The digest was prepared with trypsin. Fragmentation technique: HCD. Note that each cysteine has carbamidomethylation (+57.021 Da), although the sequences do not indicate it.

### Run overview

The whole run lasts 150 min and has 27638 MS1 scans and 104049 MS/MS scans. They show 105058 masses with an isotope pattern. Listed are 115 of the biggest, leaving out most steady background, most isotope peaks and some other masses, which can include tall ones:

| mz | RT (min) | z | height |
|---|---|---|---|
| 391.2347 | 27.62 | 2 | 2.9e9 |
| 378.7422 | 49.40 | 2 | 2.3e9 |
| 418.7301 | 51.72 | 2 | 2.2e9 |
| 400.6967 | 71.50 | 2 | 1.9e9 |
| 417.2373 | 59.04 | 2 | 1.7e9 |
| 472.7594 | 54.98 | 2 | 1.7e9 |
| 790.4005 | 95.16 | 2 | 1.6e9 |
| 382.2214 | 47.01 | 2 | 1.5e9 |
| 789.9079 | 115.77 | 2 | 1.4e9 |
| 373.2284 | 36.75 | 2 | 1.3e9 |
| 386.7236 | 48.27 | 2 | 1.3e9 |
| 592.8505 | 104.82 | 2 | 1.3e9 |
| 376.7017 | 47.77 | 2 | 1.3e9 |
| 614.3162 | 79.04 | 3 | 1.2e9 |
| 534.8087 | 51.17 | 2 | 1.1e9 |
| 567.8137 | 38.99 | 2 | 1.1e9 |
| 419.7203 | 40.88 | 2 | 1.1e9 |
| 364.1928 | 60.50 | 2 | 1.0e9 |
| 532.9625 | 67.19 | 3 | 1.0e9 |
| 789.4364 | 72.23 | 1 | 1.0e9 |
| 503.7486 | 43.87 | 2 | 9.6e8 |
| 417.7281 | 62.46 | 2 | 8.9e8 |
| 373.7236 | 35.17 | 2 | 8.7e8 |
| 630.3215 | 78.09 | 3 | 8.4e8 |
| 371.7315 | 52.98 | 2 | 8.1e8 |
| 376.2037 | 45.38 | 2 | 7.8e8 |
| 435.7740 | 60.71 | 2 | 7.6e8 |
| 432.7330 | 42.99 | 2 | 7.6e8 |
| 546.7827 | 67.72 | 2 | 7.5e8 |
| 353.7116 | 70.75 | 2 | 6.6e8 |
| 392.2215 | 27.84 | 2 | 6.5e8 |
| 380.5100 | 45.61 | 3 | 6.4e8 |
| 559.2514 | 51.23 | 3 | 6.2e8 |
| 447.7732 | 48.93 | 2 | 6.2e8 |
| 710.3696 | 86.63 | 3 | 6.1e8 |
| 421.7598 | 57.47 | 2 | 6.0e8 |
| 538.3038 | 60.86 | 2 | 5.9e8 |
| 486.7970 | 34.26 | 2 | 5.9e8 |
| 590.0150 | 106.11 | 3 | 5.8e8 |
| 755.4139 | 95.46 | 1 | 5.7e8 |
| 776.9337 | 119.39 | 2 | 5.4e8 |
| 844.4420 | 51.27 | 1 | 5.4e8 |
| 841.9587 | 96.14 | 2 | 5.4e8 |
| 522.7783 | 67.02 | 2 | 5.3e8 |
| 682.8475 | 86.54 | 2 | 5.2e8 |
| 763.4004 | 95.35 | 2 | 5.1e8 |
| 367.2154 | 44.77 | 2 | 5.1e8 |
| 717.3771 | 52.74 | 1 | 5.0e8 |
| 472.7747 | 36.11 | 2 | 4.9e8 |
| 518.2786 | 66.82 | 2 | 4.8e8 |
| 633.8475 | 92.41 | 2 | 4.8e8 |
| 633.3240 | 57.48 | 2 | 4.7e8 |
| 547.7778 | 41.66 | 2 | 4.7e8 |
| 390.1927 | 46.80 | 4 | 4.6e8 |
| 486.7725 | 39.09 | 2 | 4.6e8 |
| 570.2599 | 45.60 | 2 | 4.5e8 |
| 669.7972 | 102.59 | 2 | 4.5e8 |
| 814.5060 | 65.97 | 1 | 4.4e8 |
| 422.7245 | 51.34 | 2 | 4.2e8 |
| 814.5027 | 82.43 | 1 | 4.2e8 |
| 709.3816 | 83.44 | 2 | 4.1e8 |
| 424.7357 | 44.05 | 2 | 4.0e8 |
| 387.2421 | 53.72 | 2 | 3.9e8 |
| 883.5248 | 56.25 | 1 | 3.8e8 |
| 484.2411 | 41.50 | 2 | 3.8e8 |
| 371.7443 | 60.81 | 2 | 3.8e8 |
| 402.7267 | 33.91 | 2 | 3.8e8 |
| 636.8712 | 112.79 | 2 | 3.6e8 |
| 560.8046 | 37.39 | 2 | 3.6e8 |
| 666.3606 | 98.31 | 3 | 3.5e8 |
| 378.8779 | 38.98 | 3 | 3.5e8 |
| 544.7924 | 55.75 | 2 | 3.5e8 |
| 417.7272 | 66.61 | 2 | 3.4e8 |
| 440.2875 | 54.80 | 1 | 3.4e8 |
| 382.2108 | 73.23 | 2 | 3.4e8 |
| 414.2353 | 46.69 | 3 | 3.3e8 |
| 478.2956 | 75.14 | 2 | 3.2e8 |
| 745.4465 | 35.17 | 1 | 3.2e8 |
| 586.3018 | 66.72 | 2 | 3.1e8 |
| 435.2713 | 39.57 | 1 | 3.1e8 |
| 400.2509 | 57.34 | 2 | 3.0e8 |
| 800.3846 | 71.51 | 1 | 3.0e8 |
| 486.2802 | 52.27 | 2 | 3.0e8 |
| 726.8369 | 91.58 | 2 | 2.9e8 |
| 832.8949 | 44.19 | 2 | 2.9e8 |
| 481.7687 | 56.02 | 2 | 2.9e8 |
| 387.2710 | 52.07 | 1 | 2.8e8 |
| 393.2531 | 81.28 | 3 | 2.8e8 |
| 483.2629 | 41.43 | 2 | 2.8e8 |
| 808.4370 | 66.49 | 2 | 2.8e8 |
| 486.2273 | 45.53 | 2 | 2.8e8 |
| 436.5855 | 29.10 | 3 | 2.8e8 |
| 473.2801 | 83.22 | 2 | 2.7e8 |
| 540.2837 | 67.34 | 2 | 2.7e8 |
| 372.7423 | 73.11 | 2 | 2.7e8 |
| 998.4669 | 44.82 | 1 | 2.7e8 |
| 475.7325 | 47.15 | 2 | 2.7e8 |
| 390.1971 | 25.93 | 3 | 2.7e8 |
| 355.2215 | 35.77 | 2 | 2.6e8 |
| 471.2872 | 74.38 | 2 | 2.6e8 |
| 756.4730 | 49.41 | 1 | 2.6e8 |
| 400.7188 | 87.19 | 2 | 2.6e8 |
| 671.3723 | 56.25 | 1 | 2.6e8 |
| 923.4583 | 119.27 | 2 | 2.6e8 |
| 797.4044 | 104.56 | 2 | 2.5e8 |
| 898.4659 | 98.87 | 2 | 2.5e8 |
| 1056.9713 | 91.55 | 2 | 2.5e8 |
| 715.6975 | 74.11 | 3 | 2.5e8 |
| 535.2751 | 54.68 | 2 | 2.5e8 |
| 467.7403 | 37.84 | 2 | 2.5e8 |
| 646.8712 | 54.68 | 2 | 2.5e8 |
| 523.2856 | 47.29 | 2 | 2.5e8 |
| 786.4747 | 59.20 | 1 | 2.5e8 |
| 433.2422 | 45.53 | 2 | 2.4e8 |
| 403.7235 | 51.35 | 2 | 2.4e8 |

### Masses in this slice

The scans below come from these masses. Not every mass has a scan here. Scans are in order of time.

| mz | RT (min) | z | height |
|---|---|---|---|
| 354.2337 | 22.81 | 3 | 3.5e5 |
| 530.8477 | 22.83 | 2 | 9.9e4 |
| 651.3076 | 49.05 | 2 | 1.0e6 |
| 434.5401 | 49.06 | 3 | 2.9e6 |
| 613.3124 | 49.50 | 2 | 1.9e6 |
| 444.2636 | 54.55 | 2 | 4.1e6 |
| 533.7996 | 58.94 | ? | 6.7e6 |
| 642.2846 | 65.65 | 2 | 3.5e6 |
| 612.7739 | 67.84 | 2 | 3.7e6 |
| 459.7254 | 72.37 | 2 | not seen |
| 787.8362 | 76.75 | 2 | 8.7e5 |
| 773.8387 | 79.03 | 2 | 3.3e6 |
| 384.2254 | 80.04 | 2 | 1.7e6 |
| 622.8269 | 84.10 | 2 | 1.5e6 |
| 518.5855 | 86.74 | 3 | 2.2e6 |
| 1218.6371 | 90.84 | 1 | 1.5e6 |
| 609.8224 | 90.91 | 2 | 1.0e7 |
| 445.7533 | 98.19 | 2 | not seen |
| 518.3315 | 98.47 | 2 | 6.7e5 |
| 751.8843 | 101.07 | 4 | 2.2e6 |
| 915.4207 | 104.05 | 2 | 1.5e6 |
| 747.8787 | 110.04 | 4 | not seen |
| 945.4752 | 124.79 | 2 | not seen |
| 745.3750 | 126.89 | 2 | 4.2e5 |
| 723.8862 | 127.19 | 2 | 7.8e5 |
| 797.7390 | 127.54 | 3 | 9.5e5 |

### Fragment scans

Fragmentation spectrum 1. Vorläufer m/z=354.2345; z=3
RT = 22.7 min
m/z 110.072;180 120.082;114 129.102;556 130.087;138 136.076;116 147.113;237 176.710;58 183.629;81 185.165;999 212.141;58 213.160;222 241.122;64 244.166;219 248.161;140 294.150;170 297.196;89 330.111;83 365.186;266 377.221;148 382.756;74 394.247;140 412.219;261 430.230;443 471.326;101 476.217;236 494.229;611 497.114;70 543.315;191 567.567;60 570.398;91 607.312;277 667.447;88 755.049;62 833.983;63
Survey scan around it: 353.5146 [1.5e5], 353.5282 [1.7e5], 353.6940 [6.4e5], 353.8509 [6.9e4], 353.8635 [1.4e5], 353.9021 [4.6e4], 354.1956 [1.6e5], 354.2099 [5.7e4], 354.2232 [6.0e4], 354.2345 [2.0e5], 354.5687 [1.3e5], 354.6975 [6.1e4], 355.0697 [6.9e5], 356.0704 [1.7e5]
Marked peaks: 147.113 = y1+ +K; 244.166 = y2+ +P; 471.326 = y4+ +VK; 570.398 = y5+ +V; 667.447 = y6+ +P; 382.756 = y7++ +P; 297.196 = b3+ +KAP; 394.247 = b4+ +P; 129.102 = y1-H2O+; 130.087 = y1-NH3+; 377.221 = b4-NH3+
Top candidate: KAPPPVVKPK - firm, 99%

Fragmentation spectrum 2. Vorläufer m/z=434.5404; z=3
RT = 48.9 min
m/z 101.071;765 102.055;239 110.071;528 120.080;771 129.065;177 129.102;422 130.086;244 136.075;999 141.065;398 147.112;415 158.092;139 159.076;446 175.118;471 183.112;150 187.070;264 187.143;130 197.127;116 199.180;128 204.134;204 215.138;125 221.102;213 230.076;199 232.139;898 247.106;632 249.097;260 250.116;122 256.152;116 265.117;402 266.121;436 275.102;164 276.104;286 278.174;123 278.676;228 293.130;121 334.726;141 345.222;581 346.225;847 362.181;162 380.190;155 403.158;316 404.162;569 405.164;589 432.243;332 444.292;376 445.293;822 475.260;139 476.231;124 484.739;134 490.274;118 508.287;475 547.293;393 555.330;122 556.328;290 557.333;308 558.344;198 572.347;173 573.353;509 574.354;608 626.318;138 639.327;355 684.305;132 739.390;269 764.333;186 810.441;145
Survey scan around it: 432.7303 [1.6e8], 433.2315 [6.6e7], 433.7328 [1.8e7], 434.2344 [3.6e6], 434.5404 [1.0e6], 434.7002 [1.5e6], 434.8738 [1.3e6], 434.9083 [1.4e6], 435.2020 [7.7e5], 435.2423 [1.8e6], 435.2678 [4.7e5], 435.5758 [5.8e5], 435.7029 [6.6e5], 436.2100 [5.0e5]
Marked peaks: 147.112 = y1+ +K; 432.243 = y4+ +PST; 484.739 = y9++; 187.070 = b2+ +GE; 129.102 = y1-H2O+; 130.086 = y1-NH3+; 476.231 = y9-NH3++; 159.076 = a2+; 102.055 = imm E; 110.071 = imm H; 120.080 = imm F
Top candidate: GEFDNGHLPSTK - good, 90%

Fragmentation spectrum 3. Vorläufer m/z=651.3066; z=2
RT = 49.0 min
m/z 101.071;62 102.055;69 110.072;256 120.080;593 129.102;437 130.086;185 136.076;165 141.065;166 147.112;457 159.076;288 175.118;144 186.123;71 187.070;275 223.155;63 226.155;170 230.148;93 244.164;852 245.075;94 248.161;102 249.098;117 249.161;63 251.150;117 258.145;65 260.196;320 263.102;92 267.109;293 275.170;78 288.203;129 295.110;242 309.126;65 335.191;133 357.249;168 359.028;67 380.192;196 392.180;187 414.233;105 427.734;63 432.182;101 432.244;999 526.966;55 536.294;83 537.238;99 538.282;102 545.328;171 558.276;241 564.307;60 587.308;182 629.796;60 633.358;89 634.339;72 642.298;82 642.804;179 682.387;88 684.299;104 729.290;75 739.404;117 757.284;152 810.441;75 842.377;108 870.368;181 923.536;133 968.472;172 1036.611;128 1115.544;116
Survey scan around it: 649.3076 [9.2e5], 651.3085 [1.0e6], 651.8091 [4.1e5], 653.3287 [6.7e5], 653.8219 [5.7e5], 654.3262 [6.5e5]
The same neutral mass as scan 2, at another charge and at about the same time. The peaks in common include scan 2's b2+, y1+ and y4+.
Marked peaks: 147.112 = y1+ +K; 248.161 = y2+ +T; 335.191 = y3+ +S; 432.244 = y4+ +P; 545.328 = y5+ +L; 682.387 = y6+ +H; 739.404 = y7+ +G; 968.472 = y9+ +DN; 1115.544 = y10+ +F; 558.276 = y10++; 187.070 = b2+ +GE; 757.284 = b7+; 870.368 = b8+ +L; 129.102 = y1-H2O+; 130.086 = y1-NH3+; 230.148 = y2-H2O+; 414.233 = y4-H2O+; 159.076 = a2+; 729.290 = a7+; 842.377 = a8+; 642.298 = prec-H2O++; 223.155 = HL-CO internal; 251.150 = HL internal; 263.102 = FD internal; 102.055 = imm E; 110.072 = imm H; 120.080 = imm F
Top candidate: GEFDNGHLPSTK - firm, 99%

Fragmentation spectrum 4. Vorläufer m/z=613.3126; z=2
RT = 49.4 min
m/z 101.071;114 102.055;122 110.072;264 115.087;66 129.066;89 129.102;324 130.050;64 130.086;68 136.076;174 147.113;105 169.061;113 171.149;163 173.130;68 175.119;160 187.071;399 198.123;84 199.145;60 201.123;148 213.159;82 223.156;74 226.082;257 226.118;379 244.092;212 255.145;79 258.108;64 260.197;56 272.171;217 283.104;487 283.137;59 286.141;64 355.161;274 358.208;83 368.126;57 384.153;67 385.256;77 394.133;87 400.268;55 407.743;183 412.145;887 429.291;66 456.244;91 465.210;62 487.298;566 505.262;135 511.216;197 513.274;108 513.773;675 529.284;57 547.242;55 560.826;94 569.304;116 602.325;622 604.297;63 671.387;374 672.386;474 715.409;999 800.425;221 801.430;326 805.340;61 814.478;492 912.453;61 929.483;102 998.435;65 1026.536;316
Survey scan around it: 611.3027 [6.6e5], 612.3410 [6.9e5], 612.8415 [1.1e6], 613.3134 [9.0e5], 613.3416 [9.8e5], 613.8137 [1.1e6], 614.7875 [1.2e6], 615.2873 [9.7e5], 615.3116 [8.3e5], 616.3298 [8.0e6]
Marked peaks: 175.119 = y1+ +R; 272.171 = y2+ +P; 400.268 = y3+ +K; 487.298 = y4+ +S; 602.325 = y5+ +D; 715.409 = y6+ +L; 358.208 = y6++; 814.478 = y7+ +V; 407.743 = y7++; 529.284 = y10++ +GGE; 169.061 = b2+ +AN[Ammonia-loss]; 226.082 = b3+ +G; 283.104 = b4+ +G; 412.145 = b5+ +E; 511.216 = b6+ +V; 255.145 = y2-NH3+; 394.133 = b5-H2O+; 384.153 = a5+; 187.071 = GE internal; 213.159 = VL internal; 244.092 = GGE internal; 286.141 = GEV internal; 102.055 = imm E
Top candidate: AN[Ammonia-loss]GGEVLDSKPR - fair, 75%

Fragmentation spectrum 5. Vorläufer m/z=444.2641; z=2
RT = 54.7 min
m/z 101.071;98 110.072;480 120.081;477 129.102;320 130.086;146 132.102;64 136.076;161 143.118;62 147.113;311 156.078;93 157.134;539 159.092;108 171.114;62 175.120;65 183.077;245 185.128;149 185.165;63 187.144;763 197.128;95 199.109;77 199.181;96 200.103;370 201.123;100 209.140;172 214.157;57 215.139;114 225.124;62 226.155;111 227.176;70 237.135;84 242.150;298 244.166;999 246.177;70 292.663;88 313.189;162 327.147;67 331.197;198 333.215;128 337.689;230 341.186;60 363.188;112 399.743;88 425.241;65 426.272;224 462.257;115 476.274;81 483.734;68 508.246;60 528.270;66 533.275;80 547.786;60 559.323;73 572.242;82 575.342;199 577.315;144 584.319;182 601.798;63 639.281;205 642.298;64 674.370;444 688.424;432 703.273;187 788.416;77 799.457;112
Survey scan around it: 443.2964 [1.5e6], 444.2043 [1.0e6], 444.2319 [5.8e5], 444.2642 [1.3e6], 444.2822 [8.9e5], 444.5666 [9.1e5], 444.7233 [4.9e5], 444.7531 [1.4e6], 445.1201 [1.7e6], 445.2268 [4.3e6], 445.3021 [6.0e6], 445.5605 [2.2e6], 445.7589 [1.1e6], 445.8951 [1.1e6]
Marked peaks: 147.113 = y1+ +K; 333.215 = y3+ +SV; 462.257 = y4+ +E; 575.342 = y5+ +L; 688.424 = y6+ +L; 200.103 = b2+ +AQ; 313.189 = b3+ +L; 426.272 = b4+ +L; 129.102 = y1-H2O+; 130.086 = y1-NH3+; 799.457 = y7-NH3+; 399.743 = y7-H2O++; 183.077 = b2-NH3+; 101.071 = imm Q
Top candidate: AQLLESVK - firm, 99%

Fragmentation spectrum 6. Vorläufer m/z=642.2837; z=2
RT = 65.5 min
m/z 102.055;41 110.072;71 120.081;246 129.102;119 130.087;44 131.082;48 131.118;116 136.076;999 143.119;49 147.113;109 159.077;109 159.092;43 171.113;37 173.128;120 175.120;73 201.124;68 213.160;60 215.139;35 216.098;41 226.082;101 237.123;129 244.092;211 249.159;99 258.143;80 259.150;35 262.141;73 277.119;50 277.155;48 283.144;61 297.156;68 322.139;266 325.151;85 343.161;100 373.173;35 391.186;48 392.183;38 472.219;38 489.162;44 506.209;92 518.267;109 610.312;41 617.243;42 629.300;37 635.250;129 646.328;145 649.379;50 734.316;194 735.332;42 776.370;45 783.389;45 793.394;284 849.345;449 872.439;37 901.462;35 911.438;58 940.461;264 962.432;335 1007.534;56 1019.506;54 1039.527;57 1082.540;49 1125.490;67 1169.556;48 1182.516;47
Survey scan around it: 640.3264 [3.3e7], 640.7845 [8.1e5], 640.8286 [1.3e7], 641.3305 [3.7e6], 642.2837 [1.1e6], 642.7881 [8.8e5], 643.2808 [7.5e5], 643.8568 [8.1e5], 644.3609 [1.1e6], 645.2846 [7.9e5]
Marked peaks: 147.113 = y1+ +K; 262.141 = y2+ +D; 391.186 = y3+ +E; 506.209 = y4+ +D; 635.250 = y5+ +E; 734.316 = y6+ +V; 849.345 = y7+ +D; 962.432 = y8+ +L; 1125.490 = y9+ +Y; 1182.516 = y10+ +G; 159.077 = b2+ +TG; 322.139 = b3+ +Y; 129.102 = y1-H2O+; 130.087 = y1-NH3+; 373.173 = y3-H2O+; 617.243 = y5-H2O+; 131.082 = a2+; 249.159 = YL-CO internal; 277.155 = YL internal; 392.183 = YLD internal; 102.055 = imm E; 136.076 = imm Y
Top candidate: TGYLDVEDEDK - firm, 99%

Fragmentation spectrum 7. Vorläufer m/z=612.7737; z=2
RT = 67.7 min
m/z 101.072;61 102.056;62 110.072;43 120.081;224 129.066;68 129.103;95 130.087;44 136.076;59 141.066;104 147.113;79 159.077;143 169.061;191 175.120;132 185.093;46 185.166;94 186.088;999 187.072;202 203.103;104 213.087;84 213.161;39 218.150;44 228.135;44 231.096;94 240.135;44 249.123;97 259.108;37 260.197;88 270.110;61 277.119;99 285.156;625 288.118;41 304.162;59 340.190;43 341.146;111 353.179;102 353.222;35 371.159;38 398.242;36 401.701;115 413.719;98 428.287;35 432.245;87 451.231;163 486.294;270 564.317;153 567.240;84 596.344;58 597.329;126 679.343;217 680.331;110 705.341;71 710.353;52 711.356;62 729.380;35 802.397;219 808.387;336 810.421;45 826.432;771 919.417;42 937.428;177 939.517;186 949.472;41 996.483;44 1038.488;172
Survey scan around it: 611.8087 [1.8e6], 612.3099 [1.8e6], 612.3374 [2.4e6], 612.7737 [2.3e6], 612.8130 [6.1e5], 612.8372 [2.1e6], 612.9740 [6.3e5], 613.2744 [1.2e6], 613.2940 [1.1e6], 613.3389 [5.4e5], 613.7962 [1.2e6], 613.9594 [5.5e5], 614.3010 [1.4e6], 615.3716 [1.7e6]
Marked peaks: 175.120 = y1+ +R; 304.162 = y2+ +E; 451.231 = y3+ +F; 564.317 = y4+ +I; 679.343 = y5+ +D; 808.387 = y6+ +E; 937.428 = y7+ +E; 1038.488 = y8+ +T; 187.072 = b2+ +GE; 288.118 = b3+ +T; 919.417 = y7-H2O+; 169.061 = b2-H2O+; 270.110 = b3-H2O+; 159.077 = a2+; 102.056 = imm E; 120.081 = imm F
Top candidate: GETEEDIFER - firm, 99%
Apparently also in the isolation window: EFFPSGEPSTK (2+, m/z 613.29): 147.113 = y1+; 277.119 = b2+; 432.245 = y4+; 705.341 = y7+; 802.397 = y8+; 949.472 = y9+

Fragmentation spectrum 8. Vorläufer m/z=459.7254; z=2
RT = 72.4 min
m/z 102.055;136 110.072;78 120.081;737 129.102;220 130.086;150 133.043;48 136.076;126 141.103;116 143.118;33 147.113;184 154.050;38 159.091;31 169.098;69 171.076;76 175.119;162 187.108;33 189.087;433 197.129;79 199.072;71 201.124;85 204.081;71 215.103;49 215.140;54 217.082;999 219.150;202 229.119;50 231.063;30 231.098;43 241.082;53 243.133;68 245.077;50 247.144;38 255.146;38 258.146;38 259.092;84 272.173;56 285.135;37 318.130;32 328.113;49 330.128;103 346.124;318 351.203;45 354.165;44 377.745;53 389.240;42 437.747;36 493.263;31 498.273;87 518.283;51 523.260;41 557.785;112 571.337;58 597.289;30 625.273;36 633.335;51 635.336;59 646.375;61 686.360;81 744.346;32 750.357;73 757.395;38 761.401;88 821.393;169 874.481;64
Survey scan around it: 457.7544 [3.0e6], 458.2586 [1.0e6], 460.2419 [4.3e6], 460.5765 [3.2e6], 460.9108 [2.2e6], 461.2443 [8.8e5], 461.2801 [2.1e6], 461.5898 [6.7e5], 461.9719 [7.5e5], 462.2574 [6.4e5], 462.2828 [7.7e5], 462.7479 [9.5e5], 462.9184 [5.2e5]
Marked peaks: 147.113 = y1+ +K; 351.203 = y3+ +GF; 498.273 = y4+ +F; 635.336 = y5+ +H; 750.357 = y6+ +D; 821.393 = y7+ +A; 169.098 = b2+ +PA; 625.273 = b6+; 129.102 = y1-H2O+; 130.086 = y1-NH3+; 141.103 = a2+; 110.072 = imm H; 120.081 = imm F
Top candidate: PADHFGFK - firm, 99%

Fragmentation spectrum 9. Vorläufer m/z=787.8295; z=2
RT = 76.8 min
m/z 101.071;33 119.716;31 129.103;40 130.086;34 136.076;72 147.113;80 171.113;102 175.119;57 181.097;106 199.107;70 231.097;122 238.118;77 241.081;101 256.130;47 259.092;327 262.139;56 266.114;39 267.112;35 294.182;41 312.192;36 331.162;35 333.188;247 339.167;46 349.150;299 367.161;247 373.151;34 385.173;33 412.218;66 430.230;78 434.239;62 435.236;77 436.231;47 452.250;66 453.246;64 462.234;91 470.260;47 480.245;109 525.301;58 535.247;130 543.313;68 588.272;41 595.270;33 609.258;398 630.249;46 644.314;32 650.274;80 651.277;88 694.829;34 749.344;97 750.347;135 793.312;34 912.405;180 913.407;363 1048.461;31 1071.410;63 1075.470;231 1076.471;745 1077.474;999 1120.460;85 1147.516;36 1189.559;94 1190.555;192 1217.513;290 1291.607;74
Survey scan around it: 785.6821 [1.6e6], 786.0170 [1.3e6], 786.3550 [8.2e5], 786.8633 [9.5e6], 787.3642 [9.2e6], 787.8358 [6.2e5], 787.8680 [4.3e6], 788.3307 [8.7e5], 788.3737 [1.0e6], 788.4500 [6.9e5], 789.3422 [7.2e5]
Marked peaks: 147.113 = y1+ +K; 262.139 = y2+ +D; 588.272 = y4+ +YY; 1120.460 = y8+; 1217.513 = y9+ +P; 609.258 = y9++; 259.092 = b2+ +EE; 129.103 = y1-H2O+; 130.086 = y1-NH3+; 650.274 = y10-NH3++; 241.081 = b2-H2O+; 231.097 = a2+; 373.151 = PGW[Dioxidation] internal; 630.249 = PGW[Dioxidation]QE internal; 793.312 = PGW[Dioxidation]QEY internal; 101.071 = imm Q; 136.076 = imm Y
Top candidate: EEVPGW[Dioxidation]QEYYDK - good, 85%

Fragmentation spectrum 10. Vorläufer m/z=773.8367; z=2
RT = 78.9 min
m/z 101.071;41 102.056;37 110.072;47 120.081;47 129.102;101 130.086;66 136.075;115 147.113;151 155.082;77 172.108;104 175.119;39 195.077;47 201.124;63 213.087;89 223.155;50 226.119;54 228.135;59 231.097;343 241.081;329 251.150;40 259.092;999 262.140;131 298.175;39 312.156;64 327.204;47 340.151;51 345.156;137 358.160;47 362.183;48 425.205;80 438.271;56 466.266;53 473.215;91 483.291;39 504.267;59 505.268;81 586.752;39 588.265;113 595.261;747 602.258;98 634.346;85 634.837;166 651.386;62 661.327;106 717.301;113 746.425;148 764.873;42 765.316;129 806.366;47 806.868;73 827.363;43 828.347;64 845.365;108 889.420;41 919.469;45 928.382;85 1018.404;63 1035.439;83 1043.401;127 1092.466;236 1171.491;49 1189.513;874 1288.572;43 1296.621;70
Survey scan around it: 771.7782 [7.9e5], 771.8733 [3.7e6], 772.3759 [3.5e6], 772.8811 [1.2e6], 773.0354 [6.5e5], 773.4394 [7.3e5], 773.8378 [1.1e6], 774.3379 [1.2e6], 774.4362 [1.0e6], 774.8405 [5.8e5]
Relative to scan 9, this peptide measures about 27.99 Da lighter. Recurring here: scan 9's b2+, y1+, y2+ and y4+. Moved by the same mass, divided by the ion's charge: that scan's y8+ to 1092.466, y9+ to 1189.513, y9++ to 595.261.
Marked peaks: 147.113 = y1+ +K; 262.140 = y2+ +D; 425.205 = y3+ +Y; 588.265 = y4+ +Y; 717.301 = y5+ +E; 845.365 = y6+ +Q; 1035.439 = y7+ +W[Trp->Kynurenin]; 1092.466 = y8+ +G; 1189.513 = y9+ +P; 595.261 = y9++; 1288.572 = y10+ +V; 259.092 = b2+ +EE; 358.160 = b3+ +V; 129.102 = y1-H2O+; 130.086 = y1-NH3+; 828.347 = y6-NH3+; 1018.404 = y7-NH3+; 586.752 = y9-NH3++; 241.081 = b2-H2O+; 340.151 = b3-H2O+; 102.056 = a1+; 231.097 = a2+; 765.316 = prec-NH3++; 155.082 = PG internal; 345.156 = PGW[Trp->Kynurenin] internal; 473.215 = PGW[Trp->Kynurenin]Q internal; 602.258 = PGW[Trp->Kynurenin]QE internal; 101.071 = imm Q; 136.075 = imm Y
Top candidate: EEVPGW[Trp->Kynurenin]QEYYDK - good, 90%

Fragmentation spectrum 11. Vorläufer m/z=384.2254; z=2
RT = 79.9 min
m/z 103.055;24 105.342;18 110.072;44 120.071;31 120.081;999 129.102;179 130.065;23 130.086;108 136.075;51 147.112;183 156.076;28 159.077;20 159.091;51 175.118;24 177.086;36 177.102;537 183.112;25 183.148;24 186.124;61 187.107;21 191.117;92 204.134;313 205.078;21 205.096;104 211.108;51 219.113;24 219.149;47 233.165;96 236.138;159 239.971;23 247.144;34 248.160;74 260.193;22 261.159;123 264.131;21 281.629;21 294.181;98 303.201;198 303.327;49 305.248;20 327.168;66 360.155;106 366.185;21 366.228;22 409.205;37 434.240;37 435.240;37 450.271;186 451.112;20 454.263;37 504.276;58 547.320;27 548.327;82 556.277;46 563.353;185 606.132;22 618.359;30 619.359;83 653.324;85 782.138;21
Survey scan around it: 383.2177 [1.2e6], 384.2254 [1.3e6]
Marked peaks: 147.112 = y1+ +K; 204.134 = y2+ +G; 303.201 = y3+ +V; 450.271 = y4+ +F; 563.353 = y5+ +I; 205.096 = b2+ +GF; 129.102 = y1-H2O+; 130.086 = y1-NH3+; 186.124 = y2-H2O+; 187.107 = y2-NH3+; 177.102 = a2+; 219.149 = FV-CO internal; 233.165 = FI-CO internal; 247.144 = FV internal; 261.159 = FI internal; 120.081 = imm F
Top candidate: GFIFVGK - firm, 98%

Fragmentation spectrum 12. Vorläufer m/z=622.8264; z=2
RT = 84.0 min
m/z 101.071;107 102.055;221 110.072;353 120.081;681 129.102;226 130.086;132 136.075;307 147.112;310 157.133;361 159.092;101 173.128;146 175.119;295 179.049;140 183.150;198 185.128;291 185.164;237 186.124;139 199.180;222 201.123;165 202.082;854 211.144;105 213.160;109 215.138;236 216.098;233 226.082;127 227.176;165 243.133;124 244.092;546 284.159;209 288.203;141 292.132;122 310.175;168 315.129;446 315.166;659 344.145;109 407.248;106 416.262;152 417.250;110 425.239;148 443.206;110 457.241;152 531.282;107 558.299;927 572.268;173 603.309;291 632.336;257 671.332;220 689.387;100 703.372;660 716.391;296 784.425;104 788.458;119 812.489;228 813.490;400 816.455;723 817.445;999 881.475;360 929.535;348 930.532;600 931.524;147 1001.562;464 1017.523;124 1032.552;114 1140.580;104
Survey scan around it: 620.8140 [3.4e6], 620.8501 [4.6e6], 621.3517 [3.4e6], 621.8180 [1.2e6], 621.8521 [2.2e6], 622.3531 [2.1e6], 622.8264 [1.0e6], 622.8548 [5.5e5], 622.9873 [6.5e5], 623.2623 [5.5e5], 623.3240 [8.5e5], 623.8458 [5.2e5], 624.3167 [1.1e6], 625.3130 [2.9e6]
Marked peaks: 175.119 = y1+ +R; 288.203 = y2+ +I; 417.250 = y3+ +E; 603.309 = y5+ +AD; 716.391 = y6+ +L; 817.445 = y7+ +T; 930.532 = y8+ +L; 1001.562 = y9+ +A; 244.092 = b2+ +NE; 315.129 = b3+ +A; 226.082 = b2-H2O+; 216.098 = a2+; 102.055 = imm E
Top candidate: NEALTLADEIR - firm, 99%

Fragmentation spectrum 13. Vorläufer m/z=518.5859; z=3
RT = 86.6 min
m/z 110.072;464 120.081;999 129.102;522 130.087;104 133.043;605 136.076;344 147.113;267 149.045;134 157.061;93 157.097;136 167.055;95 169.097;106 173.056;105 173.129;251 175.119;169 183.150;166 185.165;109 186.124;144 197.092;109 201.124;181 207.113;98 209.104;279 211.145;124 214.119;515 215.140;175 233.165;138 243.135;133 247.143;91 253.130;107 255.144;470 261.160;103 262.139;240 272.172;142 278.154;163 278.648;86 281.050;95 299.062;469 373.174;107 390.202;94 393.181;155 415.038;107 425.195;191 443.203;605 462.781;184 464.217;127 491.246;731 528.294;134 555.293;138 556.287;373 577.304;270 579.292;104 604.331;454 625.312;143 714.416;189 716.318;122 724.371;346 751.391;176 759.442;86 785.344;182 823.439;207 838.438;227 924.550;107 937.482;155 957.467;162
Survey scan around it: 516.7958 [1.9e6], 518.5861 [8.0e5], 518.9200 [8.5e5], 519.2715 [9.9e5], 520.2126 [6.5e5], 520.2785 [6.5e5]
Marked peaks: 147.113 = y1+ +K; 262.139 = y2+ +D; 390.202 = y3+ +Q; 491.246 = y4+ +T; 604.331 = y5+ +I; 751.391 = y6+ +F; 838.438 = y7+ +S; 209.104 = b2+ +HA; 443.203 = b4+ +SF; 556.287 = b5+ +L; 278.648 = b5++; 716.318 = b6+ +C; 129.102 = y1-H2O+; 130.087 = y1-NH3+; 373.174 = y3-NH3+; 425.195 = b4-H2O+; 785.344 = b7-H2O+; 528.294 = a5+; 215.140 = IT internal; 233.165 = FL-CO internal; 261.160 = FL internal; 110.072 = imm H; 120.081 = imm F; 133.043 = imm C(cam)
Top candidate: HASFLCSFITQDK - firm, 99%

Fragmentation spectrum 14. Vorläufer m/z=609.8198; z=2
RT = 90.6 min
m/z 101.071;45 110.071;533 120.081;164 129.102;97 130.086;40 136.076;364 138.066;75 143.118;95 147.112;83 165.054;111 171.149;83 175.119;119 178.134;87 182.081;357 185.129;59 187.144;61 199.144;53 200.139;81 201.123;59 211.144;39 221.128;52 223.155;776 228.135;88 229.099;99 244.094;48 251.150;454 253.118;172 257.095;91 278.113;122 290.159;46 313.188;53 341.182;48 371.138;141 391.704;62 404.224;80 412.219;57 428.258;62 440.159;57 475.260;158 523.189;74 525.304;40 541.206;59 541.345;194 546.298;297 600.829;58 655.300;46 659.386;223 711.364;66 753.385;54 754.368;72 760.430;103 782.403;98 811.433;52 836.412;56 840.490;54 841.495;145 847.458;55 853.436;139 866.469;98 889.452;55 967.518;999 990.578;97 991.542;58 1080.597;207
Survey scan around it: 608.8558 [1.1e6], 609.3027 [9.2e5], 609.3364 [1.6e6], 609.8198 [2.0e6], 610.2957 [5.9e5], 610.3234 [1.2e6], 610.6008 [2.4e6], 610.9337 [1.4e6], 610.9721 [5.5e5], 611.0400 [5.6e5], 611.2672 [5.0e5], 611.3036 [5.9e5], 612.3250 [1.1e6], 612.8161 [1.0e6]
Marked peaks: 182.081 = y1+ +Y; 253.118 = y2+ +A; 199.144 = b2+ +VV; 313.188 = b3+ +N; 711.364 = b7+; 782.403 = b8+ +A; 853.436 = b9+ +A; 836.412 = b9-NH3+; 171.149 = a2+; 136.076 = imm Y
Top candidate: VVNEPTAAALAY - good, 95%

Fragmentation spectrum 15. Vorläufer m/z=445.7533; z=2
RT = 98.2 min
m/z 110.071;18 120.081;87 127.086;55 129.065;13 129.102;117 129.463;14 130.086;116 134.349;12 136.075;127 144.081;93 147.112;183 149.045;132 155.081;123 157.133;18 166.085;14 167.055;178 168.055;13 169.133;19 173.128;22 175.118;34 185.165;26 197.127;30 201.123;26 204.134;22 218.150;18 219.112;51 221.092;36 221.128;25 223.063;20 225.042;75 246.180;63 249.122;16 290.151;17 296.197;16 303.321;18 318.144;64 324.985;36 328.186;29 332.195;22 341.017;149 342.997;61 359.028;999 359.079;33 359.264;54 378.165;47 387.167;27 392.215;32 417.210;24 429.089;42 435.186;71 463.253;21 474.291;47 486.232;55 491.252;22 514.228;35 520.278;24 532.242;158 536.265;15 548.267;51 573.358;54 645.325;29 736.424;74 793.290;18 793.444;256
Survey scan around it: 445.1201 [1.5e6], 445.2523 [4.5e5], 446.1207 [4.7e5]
Marked peaks: 147.112 = y1+ +K; 246.180 = y2+ +V; 359.264 = y3+ +L; 474.291 = y4+ +D; 573.358 = y5+ +V; 318.144 = b3+ +AM[Oxidation]V; 532.242 = b5+ +VD; 645.325 = b6+ +L; 129.102 = y1-H2O+; 130.086 = y1-NH3+; 155.081 = b2-CH4SO+; 514.228 = b5-H2O+; 290.151 = a3+
Top candidate: AM[Oxidation]VVDLVK - firm, 99%

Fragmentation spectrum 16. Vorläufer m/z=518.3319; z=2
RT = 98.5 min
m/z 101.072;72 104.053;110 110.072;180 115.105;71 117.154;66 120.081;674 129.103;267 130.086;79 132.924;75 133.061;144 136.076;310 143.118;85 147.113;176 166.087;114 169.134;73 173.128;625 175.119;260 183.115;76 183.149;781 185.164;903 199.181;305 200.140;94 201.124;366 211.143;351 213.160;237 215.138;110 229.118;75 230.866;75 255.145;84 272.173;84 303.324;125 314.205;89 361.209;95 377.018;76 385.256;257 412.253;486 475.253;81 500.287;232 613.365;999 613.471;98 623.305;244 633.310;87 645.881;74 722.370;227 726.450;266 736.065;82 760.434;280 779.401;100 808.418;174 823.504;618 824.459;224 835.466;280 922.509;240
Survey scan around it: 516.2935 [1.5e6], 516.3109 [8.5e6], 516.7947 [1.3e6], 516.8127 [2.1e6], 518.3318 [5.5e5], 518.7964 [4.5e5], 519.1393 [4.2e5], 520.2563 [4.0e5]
Marked peaks: 175.119 = y1+ +R; 272.173 = y2+ +P; 385.256 = y3+ +I; 500.287 = y4+ +D; 613.365 = y5+ +I; 726.450 = y6+ +I; 823.504 = y7+ +P; 412.253 = y7++; 213.160 = b2+ +IV; 255.145 = y2-NH3+; 185.164 = a2+
Top candidate: IVPIIDIPR - firm, 99%

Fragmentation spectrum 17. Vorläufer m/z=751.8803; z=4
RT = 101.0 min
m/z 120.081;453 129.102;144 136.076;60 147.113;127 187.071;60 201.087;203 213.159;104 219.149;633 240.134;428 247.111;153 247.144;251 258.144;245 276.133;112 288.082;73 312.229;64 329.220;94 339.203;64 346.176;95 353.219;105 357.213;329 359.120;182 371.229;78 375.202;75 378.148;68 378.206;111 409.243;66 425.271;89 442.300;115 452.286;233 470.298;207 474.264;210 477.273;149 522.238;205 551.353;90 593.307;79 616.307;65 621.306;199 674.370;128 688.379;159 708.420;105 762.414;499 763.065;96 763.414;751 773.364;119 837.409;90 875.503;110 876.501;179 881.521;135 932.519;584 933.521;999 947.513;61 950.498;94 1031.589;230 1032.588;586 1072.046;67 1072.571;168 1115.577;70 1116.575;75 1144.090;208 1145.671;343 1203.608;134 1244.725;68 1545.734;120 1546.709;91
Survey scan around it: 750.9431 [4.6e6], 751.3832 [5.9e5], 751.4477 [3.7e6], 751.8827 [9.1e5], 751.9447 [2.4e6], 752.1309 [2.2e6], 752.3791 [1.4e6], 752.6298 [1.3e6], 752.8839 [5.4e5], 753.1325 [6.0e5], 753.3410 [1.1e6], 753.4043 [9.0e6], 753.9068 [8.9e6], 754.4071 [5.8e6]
Marked peaks: 147.113 = y1+ +K; 674.370 = y6+; 1545.734 = y13+; 773.364 = y13++; 837.409 = y14++ +K; 950.498 = y16++ +II; 1072.046 = y19++ +GSV; 1115.577 = y20++ +S; 1144.090 = y21++ +G; 763.065 = y21+++; 247.144 = b2+ +FV; 129.102 = y1-H2O+; 329.220 = y3-H2O+; 219.149 = a2+; 240.134 = IGS-H2O internal; 258.144 = IGS internal; 288.082 = DGD internal; 357.213 = GSVI internal; 359.120 = ADGD internal; 120.081 = imm F
Top candidate: FVADGDIGSGSVIIKPFVDM[Oxidation]EHPETSIK - good, 90%

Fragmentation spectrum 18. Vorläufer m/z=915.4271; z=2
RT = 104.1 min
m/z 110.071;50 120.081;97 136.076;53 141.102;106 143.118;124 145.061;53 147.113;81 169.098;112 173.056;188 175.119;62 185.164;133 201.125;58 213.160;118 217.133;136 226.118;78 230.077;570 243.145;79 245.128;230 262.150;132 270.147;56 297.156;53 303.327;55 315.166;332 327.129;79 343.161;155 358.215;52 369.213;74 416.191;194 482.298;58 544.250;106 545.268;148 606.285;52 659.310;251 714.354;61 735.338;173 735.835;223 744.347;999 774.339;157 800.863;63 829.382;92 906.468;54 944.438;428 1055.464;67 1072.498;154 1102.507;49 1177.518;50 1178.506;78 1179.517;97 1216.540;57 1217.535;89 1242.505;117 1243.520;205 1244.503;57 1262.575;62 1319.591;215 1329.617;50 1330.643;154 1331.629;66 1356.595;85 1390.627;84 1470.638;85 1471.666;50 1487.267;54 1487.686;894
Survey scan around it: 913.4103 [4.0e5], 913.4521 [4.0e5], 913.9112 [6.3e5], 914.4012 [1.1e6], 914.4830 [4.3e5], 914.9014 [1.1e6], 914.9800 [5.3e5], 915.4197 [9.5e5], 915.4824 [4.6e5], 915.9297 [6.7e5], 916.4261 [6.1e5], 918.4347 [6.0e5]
Marked peaks: none made
Top candidate: unassigned

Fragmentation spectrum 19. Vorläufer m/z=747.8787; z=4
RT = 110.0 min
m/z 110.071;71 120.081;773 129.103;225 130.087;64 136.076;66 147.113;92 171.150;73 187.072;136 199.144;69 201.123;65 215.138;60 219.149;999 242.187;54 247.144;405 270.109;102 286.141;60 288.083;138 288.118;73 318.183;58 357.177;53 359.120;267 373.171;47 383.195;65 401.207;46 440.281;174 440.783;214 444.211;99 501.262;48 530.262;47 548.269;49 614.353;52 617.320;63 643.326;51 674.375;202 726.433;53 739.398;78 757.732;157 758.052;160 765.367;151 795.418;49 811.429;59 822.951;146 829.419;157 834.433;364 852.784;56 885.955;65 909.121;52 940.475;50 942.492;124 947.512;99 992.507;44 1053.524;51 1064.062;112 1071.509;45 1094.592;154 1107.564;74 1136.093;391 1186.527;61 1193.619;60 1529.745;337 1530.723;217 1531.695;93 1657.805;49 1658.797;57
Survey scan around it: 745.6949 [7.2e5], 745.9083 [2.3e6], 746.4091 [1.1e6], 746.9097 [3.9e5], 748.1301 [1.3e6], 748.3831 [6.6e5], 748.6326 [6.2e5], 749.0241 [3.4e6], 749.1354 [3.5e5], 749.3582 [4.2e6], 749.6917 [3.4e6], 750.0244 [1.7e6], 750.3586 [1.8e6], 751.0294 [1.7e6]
Against scan 17, this peptide measures about 16.01 Da lighter. Shared peaks include that scan's b2+, y1+ and y6+. Shifted by that mass, divided by the ion's charge: scan 17's y13+ to 1529.745, y13++ to 765.367, y14++ to 829.419, y16++ to 942.492, y19++ to 1064.062.
Marked peaks: 147.113 = y1+ +K; 674.375 = y6+; 811.429 = y7+ +H; 940.475 = y8+ +E; 1071.509 = y9+ +M; 1186.527 = y10+ +D; 1529.745 = y13+ +PFV; 765.367 = y13++; 1657.805 = y14+ +K; 829.419 = y14++; 885.955 = y15++ +I; 942.492 = y16++ +I; 1064.062 = y19++ +GSV; 1107.564 = y20++ +S; 1136.093 = y21++ +G; 757.732 = y21+++; 795.418 = y22+++ +I; 852.784 = y24+++ +GD; 247.144 = b2+ +FV; 318.183 = b3+ +A; 129.103 = y1-H2O+; 130.087 = y1-NH3+; 242.187 = y2-H2O+; 1053.524 = y9-H2O+; 219.149 = a2+; 187.072 = AD internal; 201.123 = SI internal; 286.141 = VAD internal; 288.083 = DGD internal; 359.120 = ADGD internal; 373.171 = DIGS internal; 110.071 = imm H; 120.081 = imm F; 1658.797 = y14+ isotope
Top candidate: FVADGDIGSGSVIIKPFVDMEHPETSIK - firm, 99%

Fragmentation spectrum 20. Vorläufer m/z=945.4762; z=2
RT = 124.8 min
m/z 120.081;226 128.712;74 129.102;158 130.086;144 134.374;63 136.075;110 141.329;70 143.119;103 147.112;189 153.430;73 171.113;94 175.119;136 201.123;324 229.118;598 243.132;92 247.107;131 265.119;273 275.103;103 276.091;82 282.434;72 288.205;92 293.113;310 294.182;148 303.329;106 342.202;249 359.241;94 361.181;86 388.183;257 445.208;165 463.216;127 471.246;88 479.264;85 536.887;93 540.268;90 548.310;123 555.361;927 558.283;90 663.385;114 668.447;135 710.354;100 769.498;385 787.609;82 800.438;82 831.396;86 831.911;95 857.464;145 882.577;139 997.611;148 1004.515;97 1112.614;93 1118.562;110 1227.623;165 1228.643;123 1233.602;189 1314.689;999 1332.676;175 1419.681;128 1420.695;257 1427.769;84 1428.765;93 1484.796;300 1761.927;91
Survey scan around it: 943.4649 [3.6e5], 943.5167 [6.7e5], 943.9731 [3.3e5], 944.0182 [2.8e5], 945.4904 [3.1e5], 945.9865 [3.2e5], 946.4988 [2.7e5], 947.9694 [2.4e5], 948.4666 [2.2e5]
Marked peaks: 147.112 = y1+ +K; 294.182 = y2+ +F; 479.264 = y4+ +NA; 663.385 = y6+ +AL; 800.438 = y7+ +H; 857.464 = y8+ +G; 1004.515 = y9+ +F; 1118.562 = y10+ +N; 1233.602 = y11+ +D; 1332.676 = y12+ +V; 1419.681 = y13+ +S; 710.354 = y13++; 229.118 = b2+ +DL; 342.202 = b3+ +L; 471.246 = b4+ +E; 558.283 = b5+ +S; 129.102 = y1-H2O+; 130.086 = y1-NH3+; 540.268 = b5-H2O+; 201.123 = a2+; 120.081 = imm F
Top candidate: DLLESVDNFGHALNAFK - firm, 99%

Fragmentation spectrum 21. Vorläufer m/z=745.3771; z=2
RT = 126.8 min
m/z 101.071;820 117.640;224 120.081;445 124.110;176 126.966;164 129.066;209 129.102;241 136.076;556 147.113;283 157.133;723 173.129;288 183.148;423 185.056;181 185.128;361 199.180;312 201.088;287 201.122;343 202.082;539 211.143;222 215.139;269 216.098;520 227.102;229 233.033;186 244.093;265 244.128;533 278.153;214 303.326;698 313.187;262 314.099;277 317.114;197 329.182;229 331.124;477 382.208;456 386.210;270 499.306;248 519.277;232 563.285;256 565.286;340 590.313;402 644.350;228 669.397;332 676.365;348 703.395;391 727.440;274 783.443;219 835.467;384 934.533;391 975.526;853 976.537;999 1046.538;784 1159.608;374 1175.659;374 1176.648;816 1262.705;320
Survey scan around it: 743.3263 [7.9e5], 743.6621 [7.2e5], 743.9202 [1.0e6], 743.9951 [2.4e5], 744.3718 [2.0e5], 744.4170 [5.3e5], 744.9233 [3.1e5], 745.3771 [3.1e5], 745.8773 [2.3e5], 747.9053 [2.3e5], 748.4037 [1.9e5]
Marked peaks: 147.113 = y1+ +K; 519.277 = y5+; 590.313 = y6+ +A; 703.395 = y7+ +L; 1046.538 = y10+ +DDL; 202.082 = b2+ +SN; 331.124 = b3+ +E; 129.102 = y1-H2O+; 244.128 = y2-H2O+; 185.056 = b2-NH3+; 314.099 = b3-NH3+; 329.182 = ASLG internal
Top candidate: SNELDDLLASLGDK - firm, 99%

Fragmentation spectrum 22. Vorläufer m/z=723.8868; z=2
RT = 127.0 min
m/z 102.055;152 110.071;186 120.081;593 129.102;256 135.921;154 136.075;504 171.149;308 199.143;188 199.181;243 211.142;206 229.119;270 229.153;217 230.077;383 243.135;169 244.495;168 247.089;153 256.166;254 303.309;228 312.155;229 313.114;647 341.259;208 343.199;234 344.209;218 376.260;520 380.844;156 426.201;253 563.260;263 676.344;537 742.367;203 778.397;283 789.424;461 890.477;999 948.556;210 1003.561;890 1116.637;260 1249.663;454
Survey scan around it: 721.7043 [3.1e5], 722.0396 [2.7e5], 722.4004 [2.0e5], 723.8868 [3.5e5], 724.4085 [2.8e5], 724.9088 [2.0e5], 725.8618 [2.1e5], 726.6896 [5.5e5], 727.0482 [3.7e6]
Marked peaks: 563.260 = y4+; 676.344 = y5+ +L; 789.424 = y6+ +L; 890.477 = y7+ +T; 1003.561 = y8+ +L; 1116.637 = y9+ +L; 230.077 = b2+ +ND; 313.114 = b3-H2O+; 426.201 = b4-H2O+; 243.135 = LE internal; 102.055 = imm E
Top candidate: NDTLLTLLECVR - firm, 99%

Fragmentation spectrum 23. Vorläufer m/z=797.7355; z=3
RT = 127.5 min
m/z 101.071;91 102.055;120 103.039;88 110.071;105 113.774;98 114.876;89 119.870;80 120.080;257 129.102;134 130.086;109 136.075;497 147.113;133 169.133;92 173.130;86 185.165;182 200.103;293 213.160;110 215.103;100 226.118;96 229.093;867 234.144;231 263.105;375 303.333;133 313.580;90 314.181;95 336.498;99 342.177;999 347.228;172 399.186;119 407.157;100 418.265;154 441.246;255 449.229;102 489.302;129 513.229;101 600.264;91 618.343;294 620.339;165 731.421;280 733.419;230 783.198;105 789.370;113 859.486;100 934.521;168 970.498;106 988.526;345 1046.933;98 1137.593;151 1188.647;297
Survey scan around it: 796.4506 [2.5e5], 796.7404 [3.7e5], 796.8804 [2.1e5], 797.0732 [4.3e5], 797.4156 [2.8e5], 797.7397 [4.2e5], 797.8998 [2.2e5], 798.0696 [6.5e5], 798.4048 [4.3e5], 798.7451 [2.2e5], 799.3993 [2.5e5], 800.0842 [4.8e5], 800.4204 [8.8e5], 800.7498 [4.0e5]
Marked peaks: 147.113 = y1+ +K; 234.144 = y2+ +S; 347.228 = y3+ +L; 418.265 = y4+ +A; 489.302 = y5+ +A; 618.343 = y6+ +E; 731.421 = y7+ +I; 859.486 = y8+ +Q; 988.526 = y9+ +E; 1188.647 = y11+ +SL; 229.093 = b2+ +NN; 342.177 = b3+ +I; 441.246 = b4+ +V; 129.102 = y1-H2O+; 130.086 = y1-NH3+; 314.181 = a3+; 185.165 = IV-CO internal; 213.160 = IV internal; 215.103 = VD internal; 399.186 = PSVD internal; 513.229 = PSVDN internal; 600.264 = PSVDNS internal; 101.071 = imm Q; 102.055 = imm E; 136.075 = imm Y
Top candidate: NNIVPSVDNSYSLEQIEAALSK - firm, 99%

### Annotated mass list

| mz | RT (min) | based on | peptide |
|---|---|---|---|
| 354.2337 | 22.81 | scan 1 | KAPPPVVKPK |
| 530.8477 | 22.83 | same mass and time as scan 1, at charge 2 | KAPPPVVKPK |
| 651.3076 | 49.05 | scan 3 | GEFDNGHLPSTK |
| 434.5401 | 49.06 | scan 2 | GEFDNGHLPSTK |
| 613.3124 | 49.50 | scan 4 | AN[Ammonia-loss]GGEVLDSKPR (uncertain) |
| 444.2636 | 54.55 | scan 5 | AQLLESVK |
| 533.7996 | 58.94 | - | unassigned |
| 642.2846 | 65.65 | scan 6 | TGYLDVEDEDK |
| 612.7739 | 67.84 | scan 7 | GETEEDIFER |
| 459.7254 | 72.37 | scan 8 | PADHFGFK |
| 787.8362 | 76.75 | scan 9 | EEVPGW[Dioxidation]QEYYDK |
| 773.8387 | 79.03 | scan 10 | EEVPGW[Trp->Kynurenin]QEYYDK |
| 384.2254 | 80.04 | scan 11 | GFIFVGK |
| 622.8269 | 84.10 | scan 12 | NEALTLADEIR |
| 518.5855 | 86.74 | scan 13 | HASFLCSFITQDK |
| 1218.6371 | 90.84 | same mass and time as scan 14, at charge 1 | VVNEPTAAALAY |
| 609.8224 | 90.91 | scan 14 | VVNEPTAAALAY |
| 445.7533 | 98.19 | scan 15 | AM[Oxidation]VVDLVK |
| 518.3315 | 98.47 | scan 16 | IVPIIDIPR |
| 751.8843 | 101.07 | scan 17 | FVADGDIGSGSVIIKPFVDM[Oxidation]EHPETSIK |
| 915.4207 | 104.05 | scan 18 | unassigned |
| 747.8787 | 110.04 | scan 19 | FVADGDIGSGSVIIKPFVDMEHPETSIK |
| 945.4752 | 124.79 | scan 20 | DLLESVDNFGHALNAFK |
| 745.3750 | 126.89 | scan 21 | SNELDDLLASLGDK |
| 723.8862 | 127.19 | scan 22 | NDTLLTLLECVR |
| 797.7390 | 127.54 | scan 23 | NNIVPSVDNSYSLEQIEAALSK |